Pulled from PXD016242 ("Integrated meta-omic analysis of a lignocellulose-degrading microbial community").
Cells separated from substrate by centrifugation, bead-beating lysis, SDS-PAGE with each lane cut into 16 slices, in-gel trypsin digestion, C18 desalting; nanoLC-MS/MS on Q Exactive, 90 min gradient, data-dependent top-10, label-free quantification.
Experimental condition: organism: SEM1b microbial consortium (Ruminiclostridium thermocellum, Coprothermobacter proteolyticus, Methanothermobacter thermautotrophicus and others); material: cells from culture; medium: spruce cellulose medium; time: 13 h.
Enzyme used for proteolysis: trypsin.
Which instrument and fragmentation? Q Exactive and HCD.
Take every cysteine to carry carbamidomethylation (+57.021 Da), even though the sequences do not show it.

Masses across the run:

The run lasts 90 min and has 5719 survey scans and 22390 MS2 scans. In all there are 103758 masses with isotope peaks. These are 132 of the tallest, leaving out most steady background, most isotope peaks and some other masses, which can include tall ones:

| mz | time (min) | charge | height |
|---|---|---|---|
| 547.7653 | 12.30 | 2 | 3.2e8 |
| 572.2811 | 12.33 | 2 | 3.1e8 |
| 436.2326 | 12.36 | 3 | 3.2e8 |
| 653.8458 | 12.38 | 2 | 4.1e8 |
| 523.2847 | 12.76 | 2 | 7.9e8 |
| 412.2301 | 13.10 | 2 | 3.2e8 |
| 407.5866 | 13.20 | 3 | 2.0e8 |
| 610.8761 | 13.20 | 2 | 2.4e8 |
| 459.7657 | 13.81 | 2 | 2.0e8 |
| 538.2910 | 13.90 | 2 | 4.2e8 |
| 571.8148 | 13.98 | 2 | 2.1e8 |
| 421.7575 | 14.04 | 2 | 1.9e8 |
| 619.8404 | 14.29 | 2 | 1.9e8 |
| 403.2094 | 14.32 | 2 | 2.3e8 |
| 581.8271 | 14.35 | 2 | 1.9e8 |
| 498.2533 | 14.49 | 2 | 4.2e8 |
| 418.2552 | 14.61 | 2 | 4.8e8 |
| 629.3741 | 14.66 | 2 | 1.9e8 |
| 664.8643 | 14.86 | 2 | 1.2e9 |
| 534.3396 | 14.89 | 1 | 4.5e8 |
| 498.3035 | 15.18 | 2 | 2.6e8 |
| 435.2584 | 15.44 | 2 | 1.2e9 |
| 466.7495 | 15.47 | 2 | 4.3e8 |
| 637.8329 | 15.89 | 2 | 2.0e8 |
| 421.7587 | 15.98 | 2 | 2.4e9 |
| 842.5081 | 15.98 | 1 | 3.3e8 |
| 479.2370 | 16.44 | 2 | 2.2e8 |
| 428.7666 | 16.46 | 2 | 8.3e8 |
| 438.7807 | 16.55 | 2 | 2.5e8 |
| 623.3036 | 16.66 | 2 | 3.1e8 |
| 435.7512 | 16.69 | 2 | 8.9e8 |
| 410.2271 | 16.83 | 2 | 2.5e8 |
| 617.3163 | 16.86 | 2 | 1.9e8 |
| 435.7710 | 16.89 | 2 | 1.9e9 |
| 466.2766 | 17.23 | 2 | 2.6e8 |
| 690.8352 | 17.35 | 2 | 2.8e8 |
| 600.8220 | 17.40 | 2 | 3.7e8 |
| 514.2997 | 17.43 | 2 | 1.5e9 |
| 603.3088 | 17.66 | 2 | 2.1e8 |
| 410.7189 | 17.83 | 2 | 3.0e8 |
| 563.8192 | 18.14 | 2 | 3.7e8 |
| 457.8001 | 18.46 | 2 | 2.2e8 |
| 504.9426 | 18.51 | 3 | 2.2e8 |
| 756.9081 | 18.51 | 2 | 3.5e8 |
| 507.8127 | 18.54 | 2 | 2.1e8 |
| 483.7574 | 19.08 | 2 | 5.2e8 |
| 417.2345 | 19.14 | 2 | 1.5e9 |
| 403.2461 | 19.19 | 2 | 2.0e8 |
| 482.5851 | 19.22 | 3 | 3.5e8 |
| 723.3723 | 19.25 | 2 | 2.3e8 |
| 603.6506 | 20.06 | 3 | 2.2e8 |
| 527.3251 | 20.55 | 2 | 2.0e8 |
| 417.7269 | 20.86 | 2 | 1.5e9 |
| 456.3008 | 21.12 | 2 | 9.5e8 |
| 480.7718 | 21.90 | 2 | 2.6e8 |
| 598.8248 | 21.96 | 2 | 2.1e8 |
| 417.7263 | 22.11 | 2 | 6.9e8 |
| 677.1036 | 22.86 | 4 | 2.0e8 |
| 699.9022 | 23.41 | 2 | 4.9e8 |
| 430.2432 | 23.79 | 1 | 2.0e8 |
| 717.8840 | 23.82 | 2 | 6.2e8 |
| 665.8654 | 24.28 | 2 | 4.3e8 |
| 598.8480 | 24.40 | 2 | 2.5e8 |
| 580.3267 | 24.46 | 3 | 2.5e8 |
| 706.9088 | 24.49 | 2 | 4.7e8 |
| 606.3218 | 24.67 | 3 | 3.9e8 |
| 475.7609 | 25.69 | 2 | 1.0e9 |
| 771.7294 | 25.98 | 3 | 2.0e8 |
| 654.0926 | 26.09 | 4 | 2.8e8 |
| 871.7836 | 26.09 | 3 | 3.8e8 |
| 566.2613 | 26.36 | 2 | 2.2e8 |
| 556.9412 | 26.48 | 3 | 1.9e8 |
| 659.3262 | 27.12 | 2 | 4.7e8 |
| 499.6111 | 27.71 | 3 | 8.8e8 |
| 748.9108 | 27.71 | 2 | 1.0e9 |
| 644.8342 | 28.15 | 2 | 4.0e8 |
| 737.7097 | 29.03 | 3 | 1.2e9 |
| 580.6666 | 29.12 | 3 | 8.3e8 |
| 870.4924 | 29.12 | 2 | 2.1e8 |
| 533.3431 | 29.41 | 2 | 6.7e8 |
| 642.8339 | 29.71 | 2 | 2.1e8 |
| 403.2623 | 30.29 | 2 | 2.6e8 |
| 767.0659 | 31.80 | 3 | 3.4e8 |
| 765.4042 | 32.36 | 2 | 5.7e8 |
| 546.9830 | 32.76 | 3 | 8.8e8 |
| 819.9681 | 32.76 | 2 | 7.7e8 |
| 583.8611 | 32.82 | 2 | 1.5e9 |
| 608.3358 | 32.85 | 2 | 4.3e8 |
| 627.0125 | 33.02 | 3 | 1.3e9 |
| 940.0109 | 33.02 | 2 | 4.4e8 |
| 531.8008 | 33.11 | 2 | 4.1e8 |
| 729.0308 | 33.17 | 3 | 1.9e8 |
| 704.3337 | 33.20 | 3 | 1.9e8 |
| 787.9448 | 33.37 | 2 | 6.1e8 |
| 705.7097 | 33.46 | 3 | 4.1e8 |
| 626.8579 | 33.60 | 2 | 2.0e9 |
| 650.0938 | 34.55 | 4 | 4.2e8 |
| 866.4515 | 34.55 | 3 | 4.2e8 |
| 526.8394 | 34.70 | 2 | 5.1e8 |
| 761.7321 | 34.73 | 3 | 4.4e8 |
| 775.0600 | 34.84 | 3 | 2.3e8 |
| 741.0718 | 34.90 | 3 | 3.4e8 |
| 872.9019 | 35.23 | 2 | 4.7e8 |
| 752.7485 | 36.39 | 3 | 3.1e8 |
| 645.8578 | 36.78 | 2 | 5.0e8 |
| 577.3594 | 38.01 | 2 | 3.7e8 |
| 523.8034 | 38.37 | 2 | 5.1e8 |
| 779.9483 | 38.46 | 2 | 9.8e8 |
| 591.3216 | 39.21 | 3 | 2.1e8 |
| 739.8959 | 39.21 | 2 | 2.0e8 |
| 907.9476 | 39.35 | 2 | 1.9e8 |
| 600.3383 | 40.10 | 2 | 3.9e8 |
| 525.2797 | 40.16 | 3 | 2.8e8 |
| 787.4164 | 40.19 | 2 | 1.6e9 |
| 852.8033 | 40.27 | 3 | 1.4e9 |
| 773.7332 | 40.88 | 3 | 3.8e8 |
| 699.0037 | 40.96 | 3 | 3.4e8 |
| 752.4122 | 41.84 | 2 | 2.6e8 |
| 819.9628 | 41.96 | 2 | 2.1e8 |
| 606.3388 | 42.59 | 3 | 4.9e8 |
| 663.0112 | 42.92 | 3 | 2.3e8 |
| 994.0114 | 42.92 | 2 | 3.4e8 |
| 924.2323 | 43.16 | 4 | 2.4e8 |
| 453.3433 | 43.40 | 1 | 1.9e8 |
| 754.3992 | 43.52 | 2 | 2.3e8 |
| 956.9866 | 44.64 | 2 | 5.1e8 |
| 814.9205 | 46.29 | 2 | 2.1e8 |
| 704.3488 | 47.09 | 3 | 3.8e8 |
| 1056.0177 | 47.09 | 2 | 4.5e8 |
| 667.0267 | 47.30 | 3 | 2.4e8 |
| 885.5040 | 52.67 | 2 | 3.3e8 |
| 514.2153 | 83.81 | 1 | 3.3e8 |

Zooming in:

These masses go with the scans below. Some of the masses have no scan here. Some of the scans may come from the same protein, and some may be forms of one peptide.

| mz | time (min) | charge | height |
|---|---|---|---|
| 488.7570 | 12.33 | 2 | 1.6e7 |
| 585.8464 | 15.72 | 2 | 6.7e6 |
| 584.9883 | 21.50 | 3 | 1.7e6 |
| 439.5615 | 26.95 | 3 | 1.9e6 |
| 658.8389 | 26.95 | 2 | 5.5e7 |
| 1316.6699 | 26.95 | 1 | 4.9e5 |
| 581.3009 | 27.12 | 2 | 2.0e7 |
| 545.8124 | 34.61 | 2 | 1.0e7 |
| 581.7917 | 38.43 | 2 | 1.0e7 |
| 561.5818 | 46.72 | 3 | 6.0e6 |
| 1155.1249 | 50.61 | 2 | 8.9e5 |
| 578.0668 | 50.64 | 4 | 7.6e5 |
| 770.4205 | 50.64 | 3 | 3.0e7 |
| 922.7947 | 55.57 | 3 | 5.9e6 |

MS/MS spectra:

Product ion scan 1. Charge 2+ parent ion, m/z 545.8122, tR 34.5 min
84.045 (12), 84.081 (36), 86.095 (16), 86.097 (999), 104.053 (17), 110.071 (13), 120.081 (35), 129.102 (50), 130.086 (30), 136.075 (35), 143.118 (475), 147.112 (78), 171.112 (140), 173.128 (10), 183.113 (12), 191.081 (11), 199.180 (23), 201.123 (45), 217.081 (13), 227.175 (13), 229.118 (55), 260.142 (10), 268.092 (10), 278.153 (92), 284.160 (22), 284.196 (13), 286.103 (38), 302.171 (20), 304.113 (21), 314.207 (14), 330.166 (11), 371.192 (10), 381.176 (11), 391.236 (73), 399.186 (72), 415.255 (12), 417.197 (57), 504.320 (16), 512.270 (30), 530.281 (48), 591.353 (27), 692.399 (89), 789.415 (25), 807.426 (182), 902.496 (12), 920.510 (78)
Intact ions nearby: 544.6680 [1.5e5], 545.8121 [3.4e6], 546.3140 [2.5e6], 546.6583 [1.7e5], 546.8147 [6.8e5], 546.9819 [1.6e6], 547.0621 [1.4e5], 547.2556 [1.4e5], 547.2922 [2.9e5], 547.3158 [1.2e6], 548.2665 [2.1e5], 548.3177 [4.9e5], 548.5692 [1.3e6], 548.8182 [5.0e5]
Fragment assignments: [(86.097, "L/I immonium"), (143.118, "a_2"), (807.426, "y_7"), (171.112, "b_2"), (278.153, "y_2"), (692.399, "y_6"), (920.510, "y_8"), (147.112, "y_1"), (391.236, "y_3"), (417.197, "IDTS internal"), (229.118, "ID internal"), (129.102, "y_1-18"), (201.123, "SI internal"), (286.103, "DTS-18 internal"), (84.081, "K-17 immonium"), (130.086, "y_1-17"), (591.353, "y_5"), (789.415, "y_7-18"), (199.180, "LI-28 internal"), (284.160, "TSI-18 internal"), (304.113, "DTS internal"), (302.171, "TSI internal"), (104.053, "M immonium"), (504.320, "y_4"), (314.207, "SII internal"), (284.196, "b_3"), (227.175, "LI internal"), (217.081, "DT internal"), (415.255, "TSII internal"), (183.113, "SI-18 internal"), (902.496, "y_8-18"), (330.166, "IDT internal"), (173.128, "SI-28 internal"), (260.142, "y_2-18")]
Ranked matches:
1. GLIDTSIIMK	0.99
From: Phosphate butyryltransferase (SAMN05660923_01084, A0A1H2VDI0, Tepidimicrobium xylanilyticum)

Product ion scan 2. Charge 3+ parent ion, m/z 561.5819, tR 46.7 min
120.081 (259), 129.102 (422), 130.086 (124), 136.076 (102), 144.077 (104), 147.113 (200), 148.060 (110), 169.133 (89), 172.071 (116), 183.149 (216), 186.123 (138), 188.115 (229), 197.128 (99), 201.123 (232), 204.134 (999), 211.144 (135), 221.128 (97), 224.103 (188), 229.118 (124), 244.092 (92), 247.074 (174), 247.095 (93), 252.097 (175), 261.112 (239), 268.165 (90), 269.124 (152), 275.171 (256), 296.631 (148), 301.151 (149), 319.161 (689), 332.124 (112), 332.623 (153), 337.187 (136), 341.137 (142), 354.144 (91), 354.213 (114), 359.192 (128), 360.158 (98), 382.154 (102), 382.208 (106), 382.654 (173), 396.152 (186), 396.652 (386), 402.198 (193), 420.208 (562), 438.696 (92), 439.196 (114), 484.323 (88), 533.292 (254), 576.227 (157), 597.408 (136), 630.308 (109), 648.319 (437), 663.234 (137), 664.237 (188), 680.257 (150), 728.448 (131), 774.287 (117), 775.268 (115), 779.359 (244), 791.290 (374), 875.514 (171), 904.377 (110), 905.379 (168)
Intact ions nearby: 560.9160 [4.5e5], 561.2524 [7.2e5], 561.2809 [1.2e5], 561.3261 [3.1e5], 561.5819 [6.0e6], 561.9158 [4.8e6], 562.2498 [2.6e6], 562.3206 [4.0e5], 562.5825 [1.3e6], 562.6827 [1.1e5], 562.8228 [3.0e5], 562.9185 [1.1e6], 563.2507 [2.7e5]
Fragment assignments: none made
Ranked matches: no peptide assigned

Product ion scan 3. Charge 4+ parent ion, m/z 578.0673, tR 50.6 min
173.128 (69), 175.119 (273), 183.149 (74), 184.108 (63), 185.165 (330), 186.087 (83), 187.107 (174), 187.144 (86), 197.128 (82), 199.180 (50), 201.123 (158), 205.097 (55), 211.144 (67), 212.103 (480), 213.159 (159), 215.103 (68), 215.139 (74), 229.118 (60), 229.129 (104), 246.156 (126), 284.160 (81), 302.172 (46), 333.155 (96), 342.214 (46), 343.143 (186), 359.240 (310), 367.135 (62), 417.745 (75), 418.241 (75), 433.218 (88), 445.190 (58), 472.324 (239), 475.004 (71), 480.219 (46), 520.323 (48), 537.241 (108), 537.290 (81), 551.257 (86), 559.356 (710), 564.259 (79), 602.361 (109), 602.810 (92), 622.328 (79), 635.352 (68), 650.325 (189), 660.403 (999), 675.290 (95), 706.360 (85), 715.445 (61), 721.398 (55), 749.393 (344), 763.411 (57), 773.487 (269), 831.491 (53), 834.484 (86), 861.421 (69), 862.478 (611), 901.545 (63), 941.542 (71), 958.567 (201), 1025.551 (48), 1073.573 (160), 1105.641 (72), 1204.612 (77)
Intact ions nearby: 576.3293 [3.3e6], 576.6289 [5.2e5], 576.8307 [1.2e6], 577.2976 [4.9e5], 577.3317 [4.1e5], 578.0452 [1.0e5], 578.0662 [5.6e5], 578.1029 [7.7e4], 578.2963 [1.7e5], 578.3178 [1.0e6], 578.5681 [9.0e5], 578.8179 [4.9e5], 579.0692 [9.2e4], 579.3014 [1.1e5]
Fragment assignments: [(660.403, "y_6"), (559.356, "y_5"), (862.478, "b_8"), (212.103, "PN internal"), (749.393, "b_7"), (185.165, "a_2"), (359.240, "y_3"), (175.119, "y_1"), (773.487, "y_7"), (472.324, "y_4"), (958.567, "y_9"), (343.143, "PNM internal"), (1073.573, "b_10"), (213.159, "b_2"), (201.123, "SL internal"), (246.156, "y_2"), (229.129, "y_2-17"), (333.155, "FGQ internal"), (675.290, "PNMFGQ internal"), (602.810, "b_11^2"), (834.484, "a_8"), (187.144, "IT-28 internal"), (186.087, "GQ internal"), (197.128, "IT-18 internal"), (537.290, "b_10^2"), (284.160, "ITS-18 internal"), (1204.612, "b_11"), (183.149, "IP-28 internal"), (215.139, "IT internal"), (1105.641, "y_10"), (941.542, "y_9-17"), (173.128, "SL-28 internal"), (635.352, "b_6"), (211.144, "IP internal"), (184.108, "PN-28 internal"), (901.545, "y_8"), (367.135, "HDN internal"), (205.097, "FG internal"), (721.398, "a_7"), (520.323, "b_5"), (342.214, "y_3-17"), (480.219, "HDNI internal"), (302.172, "ITS internal")]
Ranked matches:
1. VIVAHDNIPNMFGQITSLIAR	0.99
From: D-3-phosphoglycerate dehydrogenase (Cthe_3035, A3DJV2, Acetivibrio thermocellus)

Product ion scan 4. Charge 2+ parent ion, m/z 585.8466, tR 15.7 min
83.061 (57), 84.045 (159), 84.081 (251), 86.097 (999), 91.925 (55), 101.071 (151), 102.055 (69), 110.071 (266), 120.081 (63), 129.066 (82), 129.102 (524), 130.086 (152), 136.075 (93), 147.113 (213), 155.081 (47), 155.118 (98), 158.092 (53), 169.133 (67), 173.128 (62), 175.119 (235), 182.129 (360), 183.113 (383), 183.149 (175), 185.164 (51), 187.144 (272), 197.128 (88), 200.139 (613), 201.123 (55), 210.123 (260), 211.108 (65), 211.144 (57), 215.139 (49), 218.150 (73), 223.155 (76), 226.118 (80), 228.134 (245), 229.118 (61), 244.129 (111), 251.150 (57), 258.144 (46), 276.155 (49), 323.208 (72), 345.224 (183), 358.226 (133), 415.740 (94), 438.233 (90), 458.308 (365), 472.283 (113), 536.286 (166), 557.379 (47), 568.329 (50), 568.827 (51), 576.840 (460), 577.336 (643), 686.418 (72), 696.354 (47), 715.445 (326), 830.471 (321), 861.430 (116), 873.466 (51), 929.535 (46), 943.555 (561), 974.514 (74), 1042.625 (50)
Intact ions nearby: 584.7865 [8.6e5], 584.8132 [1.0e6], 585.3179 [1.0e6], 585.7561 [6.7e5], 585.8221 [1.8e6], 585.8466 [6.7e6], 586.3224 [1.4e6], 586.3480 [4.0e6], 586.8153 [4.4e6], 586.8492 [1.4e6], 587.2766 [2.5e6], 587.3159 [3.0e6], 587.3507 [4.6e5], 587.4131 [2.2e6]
Fragment assignments: [(86.097, "L/I immonium"), (577.336, "precursor-17^2"), (200.139, "a_2"), (943.555, "y_8"), (576.840, "precursor-18^2"), (458.308, "y_4"), (715.445, "y_6"), (830.471, "y_7"), (210.123, "b_2-18"), (84.081, "K-17 immonium"), (228.134, "b_2"), (175.119, "y_1"), (345.224, "y_3"), (84.045, "E-18 immonium"), (101.071, "a_1"), (358.226, "y_6^2"), (472.283, "y_8^2"), (244.129, "DK internal"), (415.740, "y_7^2"), (438.233, "b_4-18"), (323.208, "b_3-18"), (102.055, "E immonium"), (211.108, "b_2-17"), (229.118, "LD internal"), (201.123, "LD-28 internal"), (158.092, "y_1-17"), (1042.625, "y_9"), (696.354, "b_6-17"), (258.144, "KE internal")]
Ranked matches:
1. QVLDKEIGLR	0.99
From: Phosphate butyryltransferase (SAMN05660923_01084, A0A1H2VDI0, Tepidimicrobium xylanilyticum)

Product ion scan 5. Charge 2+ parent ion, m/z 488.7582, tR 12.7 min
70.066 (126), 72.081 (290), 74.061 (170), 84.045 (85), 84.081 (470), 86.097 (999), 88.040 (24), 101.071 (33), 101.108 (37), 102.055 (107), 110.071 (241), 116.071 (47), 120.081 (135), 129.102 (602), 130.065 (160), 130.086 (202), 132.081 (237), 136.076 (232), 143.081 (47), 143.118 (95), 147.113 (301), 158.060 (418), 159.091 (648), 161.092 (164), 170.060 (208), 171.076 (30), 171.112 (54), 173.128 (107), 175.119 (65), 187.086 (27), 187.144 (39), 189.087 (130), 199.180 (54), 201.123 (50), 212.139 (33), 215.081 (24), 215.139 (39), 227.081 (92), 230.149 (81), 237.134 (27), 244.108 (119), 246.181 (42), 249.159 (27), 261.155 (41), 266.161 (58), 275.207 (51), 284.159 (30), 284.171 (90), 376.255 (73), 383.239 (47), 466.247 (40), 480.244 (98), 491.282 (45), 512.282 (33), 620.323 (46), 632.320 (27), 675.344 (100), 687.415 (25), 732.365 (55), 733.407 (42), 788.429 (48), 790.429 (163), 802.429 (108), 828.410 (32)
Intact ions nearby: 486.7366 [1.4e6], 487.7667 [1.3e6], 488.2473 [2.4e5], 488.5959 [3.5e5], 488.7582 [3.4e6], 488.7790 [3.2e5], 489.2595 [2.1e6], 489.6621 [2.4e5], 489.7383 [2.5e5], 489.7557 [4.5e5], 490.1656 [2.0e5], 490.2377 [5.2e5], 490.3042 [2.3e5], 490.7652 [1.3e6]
Fragment assignments: [(86.097, "L/I immonium"), (129.102, "y_1-18"), (84.081, "K-17 immonium"), (147.113, "y_1"), (72.081, "V immonium"), (110.071, "H immonium"), (136.076, "Y immonium"), (130.086, "y_1-17"), (74.061, "a_1"), (161.092, "a_2"), (189.087, "b_2"), (102.055, "E immonium"), (675.344, "y_5"), (480.244, "precursor-17^2"), (284.171, "y_2"), (84.045, "E-18 immonium"), (266.161, "y_2-18"), (788.429, "y_6"), (383.239, "y_3"), (101.108, "K immonium"), (512.282, "y_4"), (171.076, "b_2-18"), (284.159, "b_3-18")]
Ranked matches:
1. TSLYEVHK	0.99
From: Aminomethyltransferase (gcvT, B5Y9D5, Coprothermobacter proteolyticus)

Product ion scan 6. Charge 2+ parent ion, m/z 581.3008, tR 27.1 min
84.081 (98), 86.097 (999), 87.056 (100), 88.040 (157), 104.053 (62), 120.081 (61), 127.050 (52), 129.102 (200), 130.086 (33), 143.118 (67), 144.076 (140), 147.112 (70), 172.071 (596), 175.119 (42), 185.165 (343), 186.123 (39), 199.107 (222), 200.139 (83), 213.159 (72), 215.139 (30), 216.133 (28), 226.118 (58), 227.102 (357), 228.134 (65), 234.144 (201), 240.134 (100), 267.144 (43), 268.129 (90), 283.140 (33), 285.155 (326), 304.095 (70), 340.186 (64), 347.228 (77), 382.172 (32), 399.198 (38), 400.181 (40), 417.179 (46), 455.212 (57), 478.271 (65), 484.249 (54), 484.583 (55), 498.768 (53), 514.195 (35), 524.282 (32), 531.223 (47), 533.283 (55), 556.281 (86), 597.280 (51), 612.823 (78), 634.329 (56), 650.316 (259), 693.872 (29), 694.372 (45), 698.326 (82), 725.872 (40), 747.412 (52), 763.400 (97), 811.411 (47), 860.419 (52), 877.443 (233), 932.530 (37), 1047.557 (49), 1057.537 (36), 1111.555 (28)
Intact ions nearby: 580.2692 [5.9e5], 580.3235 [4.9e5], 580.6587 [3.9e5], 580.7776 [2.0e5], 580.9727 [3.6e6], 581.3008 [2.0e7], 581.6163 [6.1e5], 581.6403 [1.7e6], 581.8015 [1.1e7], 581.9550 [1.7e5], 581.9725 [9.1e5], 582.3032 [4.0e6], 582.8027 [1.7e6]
Fragment assignments: [(86.097, "L/I immonium"), (172.071, "b_2"), (285.155, "b_3"), (650.316, "y_6"), (877.443, "y_8"), (234.144, "y_2"), (129.102, "y_1-18"), (88.040, "D immonium"), (144.076, "a_2"), (87.056, "a_1"), (84.081, "K-17 immonium"), (763.400, "y_7"), (268.129, "b_3-17"), (200.139, "IN-28 internal"), (347.228, "y_3"), (304.095, "GDM internal"), (147.112, "y_1"), (228.134, "IN internal"), (478.271, "y_4"), (104.053, "M immonium"), (860.419, "y_8-17"), (1047.557, "y_10"), (417.179, "IGDM internal"), (267.144, "b_3-18"), (400.181, "NIGD internal"), (399.198, "b_4"), (130.086, "y_1-17"), (382.172, "b_4-17"), (524.282, "y_10^2"), (216.133, "y_2-18")]
Ranked matches:
1. NGINIGDMISK	0.99
From: D-3-phosphoglycerate dehydrogenase (Cthe_3035, A3DJV2, Acetivibrio thermocellus)

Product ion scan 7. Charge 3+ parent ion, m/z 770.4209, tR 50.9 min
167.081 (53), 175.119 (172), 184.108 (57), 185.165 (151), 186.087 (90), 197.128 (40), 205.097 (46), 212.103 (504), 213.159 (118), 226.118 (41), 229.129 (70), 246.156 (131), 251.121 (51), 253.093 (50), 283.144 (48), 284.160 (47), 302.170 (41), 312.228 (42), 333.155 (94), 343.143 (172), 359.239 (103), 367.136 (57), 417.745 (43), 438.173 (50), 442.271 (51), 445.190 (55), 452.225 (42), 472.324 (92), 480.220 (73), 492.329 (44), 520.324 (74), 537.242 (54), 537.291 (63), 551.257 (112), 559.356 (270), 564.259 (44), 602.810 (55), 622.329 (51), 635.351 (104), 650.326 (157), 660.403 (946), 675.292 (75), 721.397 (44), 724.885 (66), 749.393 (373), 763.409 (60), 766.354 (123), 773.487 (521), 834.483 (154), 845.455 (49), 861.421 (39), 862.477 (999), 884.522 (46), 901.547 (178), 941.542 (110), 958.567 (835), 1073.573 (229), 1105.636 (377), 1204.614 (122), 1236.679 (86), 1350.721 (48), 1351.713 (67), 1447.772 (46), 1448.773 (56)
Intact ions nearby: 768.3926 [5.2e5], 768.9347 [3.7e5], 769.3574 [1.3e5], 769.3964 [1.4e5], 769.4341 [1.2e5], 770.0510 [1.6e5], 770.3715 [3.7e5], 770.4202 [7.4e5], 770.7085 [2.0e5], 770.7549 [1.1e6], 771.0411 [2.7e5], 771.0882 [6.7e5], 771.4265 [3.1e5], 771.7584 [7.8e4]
The same neutral mass as scan 3, at another charge and at about the same time. Shared peaks include scan 3's y_3, y_4, y_5, y_6, y_7, y_8, y_9 and y_10.
Fragment assignments: [(862.477, "b_8"), (660.403, "y_6"), (958.567, "y_9"), (773.487, "y_7"), (212.103, "PN internal"), (1105.636, "y_10"), (749.393, "b_7"), (559.356, "y_5"), (1073.573, "b_10"), (901.547, "y_8"), (175.119, "y_1"), (343.143, "PNM internal"), (834.483, "a_8"), (185.165, "a_2"), (246.156, "y_2"), (1204.614, "b_11"), (213.159, "b_2"), (941.542, "y_9-17"), (635.351, "b_6"), (359.239, "y_3"), (333.155, "FGQ internal"), (472.324, "y_4"), (186.087, "GQ internal"), (1236.679, "y_11"), (675.292, "PNMFGQ internal"), (520.324, "b_5"), (480.220, "HDNI internal"), (229.129, "y_2-17"), (1351.713, "y_12 M+1"), (537.291, "b_10^2"), (367.136, "HDN internal"), (184.108, "PN-28 internal"), (1448.773, "y_13 M+1"), (602.810, "b_11^2"), (442.271, "y_8-18^2"), (253.093, "HD internal"), (438.173, "AHDN internal"), (845.455, "b_8-17"), (1350.721, "y_12"), (284.160, "ITS-18 internal"), (205.097, "FG internal"), (1447.772, "y_13"), (884.522, "y_8-17"), (721.397, "a_7"), (492.329, "a_5"), (312.228, "b_3"), (302.170, "ITS internal")]
Ranked matches:
1. VIVAHDNIPNMFGQITSLIAR	0.99
From: D-3-phosphoglycerate dehydrogenase (Cthe_3035, A3DJV2, Acetivibrio thermocellus)

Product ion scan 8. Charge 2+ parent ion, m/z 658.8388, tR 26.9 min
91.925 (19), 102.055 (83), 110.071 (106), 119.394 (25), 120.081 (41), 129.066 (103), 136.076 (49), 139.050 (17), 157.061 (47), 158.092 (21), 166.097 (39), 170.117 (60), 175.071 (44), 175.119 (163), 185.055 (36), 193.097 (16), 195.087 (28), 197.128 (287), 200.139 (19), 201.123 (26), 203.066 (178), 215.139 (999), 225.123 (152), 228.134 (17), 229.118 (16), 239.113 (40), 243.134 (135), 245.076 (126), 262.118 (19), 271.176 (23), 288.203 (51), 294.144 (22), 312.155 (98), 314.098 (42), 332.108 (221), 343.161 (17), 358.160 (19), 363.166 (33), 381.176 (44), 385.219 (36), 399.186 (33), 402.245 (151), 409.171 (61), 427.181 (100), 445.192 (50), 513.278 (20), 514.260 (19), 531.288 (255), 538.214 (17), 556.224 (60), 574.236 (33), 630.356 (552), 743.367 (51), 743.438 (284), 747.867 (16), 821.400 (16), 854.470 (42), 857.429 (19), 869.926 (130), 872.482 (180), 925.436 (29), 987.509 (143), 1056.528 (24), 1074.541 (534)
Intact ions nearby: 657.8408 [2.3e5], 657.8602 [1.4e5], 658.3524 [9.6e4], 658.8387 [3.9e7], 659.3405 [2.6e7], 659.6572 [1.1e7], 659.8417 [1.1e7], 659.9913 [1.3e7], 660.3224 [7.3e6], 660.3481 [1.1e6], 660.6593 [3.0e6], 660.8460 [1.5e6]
Fragment assignments: [(215.139, "a_2"), (630.356, "y_5"), (1074.541, "y_9"), (743.438, "y_6"), (531.288, "y_4"), (332.108, "SDE internal"), (872.482, "y_7"), (203.066, "SD internal"), (175.119, "y_1"), (225.123, "b_2-18"), (402.245, "y_3"), (987.509, "y_8"), (243.134, "b_2"), (245.076, "DE internal"), (427.181, "b_4-18"), (312.155, "b_3-18"), (102.055, "a_1"), (556.224, "b_5-18"), (288.203, "y_2"), (445.192, "b_4"), (175.071, "SD-28 internal"), (854.470, "y_7-18"), (314.098, "SDE-18 internal"), (385.219, "y_3-17"), (185.055, "SD-18 internal"), (574.236, "b_5"), (201.123, "IS internal"), (1056.528, "y_9-18"), (271.176, "y_2-17"), (158.092, "y_1-17"), (513.278, "y_4-18"), (514.260, "y_4-17"), (358.160, "DEI internal"), (200.139, "NI-28 internal"), (228.134, "NI internal"), (343.161, "VEN internal"), (229.118, "VE internal")]
Ranked matches:
1. EISDEIVENIR	0.99
From: D-3-phosphoglycerate dehydrogenase (Cthe_3035, A3DJV2, Acetivibrio thermocellus)

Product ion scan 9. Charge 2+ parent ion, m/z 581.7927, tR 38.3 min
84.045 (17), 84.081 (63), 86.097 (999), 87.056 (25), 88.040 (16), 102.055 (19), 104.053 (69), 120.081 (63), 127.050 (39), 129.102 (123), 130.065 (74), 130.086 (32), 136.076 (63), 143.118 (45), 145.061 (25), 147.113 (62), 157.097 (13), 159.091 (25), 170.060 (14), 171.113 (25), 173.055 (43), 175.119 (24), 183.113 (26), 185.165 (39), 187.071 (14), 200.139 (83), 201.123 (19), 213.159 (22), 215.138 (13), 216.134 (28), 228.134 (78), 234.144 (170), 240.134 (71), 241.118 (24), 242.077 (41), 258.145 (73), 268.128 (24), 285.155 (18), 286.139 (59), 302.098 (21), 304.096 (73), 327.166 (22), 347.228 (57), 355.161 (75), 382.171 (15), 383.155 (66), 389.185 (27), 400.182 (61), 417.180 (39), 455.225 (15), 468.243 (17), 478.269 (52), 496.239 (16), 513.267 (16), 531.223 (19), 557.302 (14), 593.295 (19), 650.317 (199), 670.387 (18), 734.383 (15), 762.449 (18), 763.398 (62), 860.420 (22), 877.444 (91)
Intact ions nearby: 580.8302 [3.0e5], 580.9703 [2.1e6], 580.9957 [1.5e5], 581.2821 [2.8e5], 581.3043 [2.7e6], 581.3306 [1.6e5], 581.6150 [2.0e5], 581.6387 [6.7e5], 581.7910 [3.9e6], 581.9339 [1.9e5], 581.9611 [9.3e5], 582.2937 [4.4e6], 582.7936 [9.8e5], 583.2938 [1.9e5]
Against scan 6, this peptide measures about 0.98 Da heavier. The peaks in common include that scan's y_1, y_2, y_3, y_4, y_6, y_7 and y_8. Moved by the same mass: that scan's b_2 to 173.055, b_3 to 286.139, b_4 to 400.182.
Fragment assignments: [(86.097, "L/I immonium"), (650.317, "y_6"), (234.144, "y_2"), (129.102, "y_1-18"), (877.444, "y_8"), (200.139, "IN-28 internal"), (228.134, "IN internal"), (304.096, "GDM internal"), (258.145, "a_3"), (104.053, "M immonium"), (383.155, "b_4-17"), (84.081, "K-17 immonium"), (763.398, "y_7"), (147.113, "y_1"), (400.182, "b_4"), (286.139, "b_3"), (347.228, "y_3"), (478.269, "y_4"), (143.118, "GI-28 internal"), (173.055, "b_2"), (417.180, "IGDM internal"), (130.086, "y_1-17"), (216.134, "y_2-18"), (183.113, "IS-18 internal"), (171.113, "GI internal"), (145.061, "a_2"), (87.056, "N immonium"), (268.128, "b_3-18"), (860.420, "y_8-17"), (201.123, "IS internal"), (593.295, "y_5"), (285.155, "GIN internal"), (496.239, "b_5-17"), (513.267, "b_5"), (88.040, "a_1"), (382.171, "b_4-18")]
Ranked matches:
1. N[Deamidated]GINIGDMISK	0.98
From: D-3-phosphoglycerate dehydrogenase (Cthe_3035, A3DJV2, Acetivibrio thermocellus)

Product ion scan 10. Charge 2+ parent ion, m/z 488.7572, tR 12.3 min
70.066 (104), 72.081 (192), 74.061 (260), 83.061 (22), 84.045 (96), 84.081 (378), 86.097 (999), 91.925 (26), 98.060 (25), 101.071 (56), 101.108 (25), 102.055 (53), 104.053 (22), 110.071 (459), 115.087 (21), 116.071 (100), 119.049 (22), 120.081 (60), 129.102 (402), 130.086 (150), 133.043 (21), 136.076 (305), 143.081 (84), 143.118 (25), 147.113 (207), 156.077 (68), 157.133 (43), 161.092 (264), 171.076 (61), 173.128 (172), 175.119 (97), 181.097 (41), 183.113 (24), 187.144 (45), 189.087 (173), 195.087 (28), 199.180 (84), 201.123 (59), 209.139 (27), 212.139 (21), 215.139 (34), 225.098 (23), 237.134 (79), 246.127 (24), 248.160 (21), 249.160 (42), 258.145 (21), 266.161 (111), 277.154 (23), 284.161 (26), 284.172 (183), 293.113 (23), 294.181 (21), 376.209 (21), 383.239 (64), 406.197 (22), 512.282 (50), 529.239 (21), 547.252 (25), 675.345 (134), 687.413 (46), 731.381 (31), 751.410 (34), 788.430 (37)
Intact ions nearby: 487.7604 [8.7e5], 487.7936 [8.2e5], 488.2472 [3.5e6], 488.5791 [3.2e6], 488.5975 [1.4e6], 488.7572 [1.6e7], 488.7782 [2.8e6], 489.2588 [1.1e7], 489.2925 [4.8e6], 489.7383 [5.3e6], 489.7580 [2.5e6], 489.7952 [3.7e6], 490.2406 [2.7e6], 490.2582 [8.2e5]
The same precursor as scan 5 and at about the same time. Shared peaks include that scan's b_2, y_1, y_2, y_3, y_4, y_5 and y_6.
Fragment assignments: [(86.097, "L/I immonium"), (110.071, "H immonium"), (129.102, "y_1-18"), (84.081, "K-17 immonium"), (136.076, "Y immonium"), (161.092, "a_2"), (74.061, "a_1"), (147.113, "y_1"), (72.081, "V immonium"), (284.172, "y_2"), (189.087, "b_2"), (173.128, "SL-28 internal"), (130.086, "y_1-17"), (675.345, "y_5"), (266.161, "y_2-18"), (84.045, "E-18 immonium"), (237.134, "VH internal"), (383.239, "y_3"), (171.076, "b_2-18"), (201.123, "SL internal"), (102.055, "E immonium"), (512.282, "y_4"), (249.160, "LY-28 internal"), (788.430, "y_6"), (209.139, "VH-28 internal"), (284.161, "b_3-18"), (101.108, "K immonium"), (183.113, "SL-18 internal"), (277.154, "LY internal"), (293.113, "YE internal"), (406.197, "LYE internal"), (529.239, "YEVH internal")]
Ranked matches:
1. TSLYEVHK	0.99
From: Aminomethyltransferase (gcvT, B5Y9D5, Coprothermobacter proteolyticus)

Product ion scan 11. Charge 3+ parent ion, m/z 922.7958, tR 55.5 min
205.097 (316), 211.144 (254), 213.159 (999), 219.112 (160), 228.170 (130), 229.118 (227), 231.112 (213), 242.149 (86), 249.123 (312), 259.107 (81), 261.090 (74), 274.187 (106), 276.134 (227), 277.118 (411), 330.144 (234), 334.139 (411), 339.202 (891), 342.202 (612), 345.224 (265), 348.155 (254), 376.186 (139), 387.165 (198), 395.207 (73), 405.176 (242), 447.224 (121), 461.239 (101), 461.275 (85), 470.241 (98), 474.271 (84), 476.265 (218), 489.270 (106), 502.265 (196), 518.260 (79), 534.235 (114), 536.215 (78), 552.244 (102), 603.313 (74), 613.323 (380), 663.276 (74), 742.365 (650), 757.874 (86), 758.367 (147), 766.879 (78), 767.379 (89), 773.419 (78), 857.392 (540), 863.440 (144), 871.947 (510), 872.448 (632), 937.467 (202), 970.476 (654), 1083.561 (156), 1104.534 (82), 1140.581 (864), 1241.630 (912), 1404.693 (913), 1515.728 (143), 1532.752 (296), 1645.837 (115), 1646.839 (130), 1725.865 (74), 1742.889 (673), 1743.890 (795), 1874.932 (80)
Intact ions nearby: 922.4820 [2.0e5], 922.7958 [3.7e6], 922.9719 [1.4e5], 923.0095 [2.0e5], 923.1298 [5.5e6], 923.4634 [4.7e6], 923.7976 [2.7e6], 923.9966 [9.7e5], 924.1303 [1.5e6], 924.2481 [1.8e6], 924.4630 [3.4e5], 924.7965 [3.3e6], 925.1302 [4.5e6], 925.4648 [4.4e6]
Fragment assignments: none made
Ranked matches: none found

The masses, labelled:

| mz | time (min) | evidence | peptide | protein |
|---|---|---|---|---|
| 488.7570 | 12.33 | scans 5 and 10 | TSLYEVHK | gcvT |
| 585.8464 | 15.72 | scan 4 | QVLDKEIGLR | Phosphate butyryltransferase (A0A1H2VDI0) |
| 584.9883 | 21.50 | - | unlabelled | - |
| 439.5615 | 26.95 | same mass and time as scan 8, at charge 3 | EISDEIVENIR | D-3-phosphoglycerate dehydrogenase (A3DJV2) |
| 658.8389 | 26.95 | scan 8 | EISDEIVENIR | D-3-phosphoglycerate dehydrogenase (A3DJV2) |
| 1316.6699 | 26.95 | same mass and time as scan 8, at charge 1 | EISDEIVENIR | D-3-phosphoglycerate dehydrogenase (A3DJV2) |
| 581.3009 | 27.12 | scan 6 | NGINIGDMISK | D-3-phosphoglycerate dehydrogenase (A3DJV2) |
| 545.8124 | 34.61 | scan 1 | GLIDTSIIMK | Phosphate butyryltransferase (A0A1H2VDI0) |
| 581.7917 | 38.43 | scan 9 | N[Deamidated]GINIGDMISK | D-3-phosphoglycerate dehydrogenase (A3DJV2) |
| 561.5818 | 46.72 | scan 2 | unlabelled | - |
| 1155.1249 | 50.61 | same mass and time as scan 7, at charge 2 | VIVAHDNIPNMFGQITSLIAR | D-3-phosphoglycerate dehydrogenase (A3DJV2) |
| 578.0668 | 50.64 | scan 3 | VIVAHDNIPNMFGQITSLIAR | D-3-phosphoglycerate dehydrogenase (A3DJV2) |
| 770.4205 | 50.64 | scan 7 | VIVAHDNIPNMFGQITSLIAR | D-3-phosphoglycerate dehydrogenase (A3DJV2) |
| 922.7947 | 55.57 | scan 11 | unlabelled | - |

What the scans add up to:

- Scans 1 and 4: 2 peptides of Phosphate butyryltransferase (SAMN05660923_01084, A0A1H2VDI0, Tepidimicrobium xylanilyticum). These scans cover residues 98-117 of its 300 residues.
- Scans 3, 6, 7, 8 and 9: 3 peptides of D-3-phosphoglycerate dehydrogenase (Cthe_3035, A3DJV2, Acetivibrio thermocellus). These scans cover residues 320-351 and 366-376 of its 391 residues.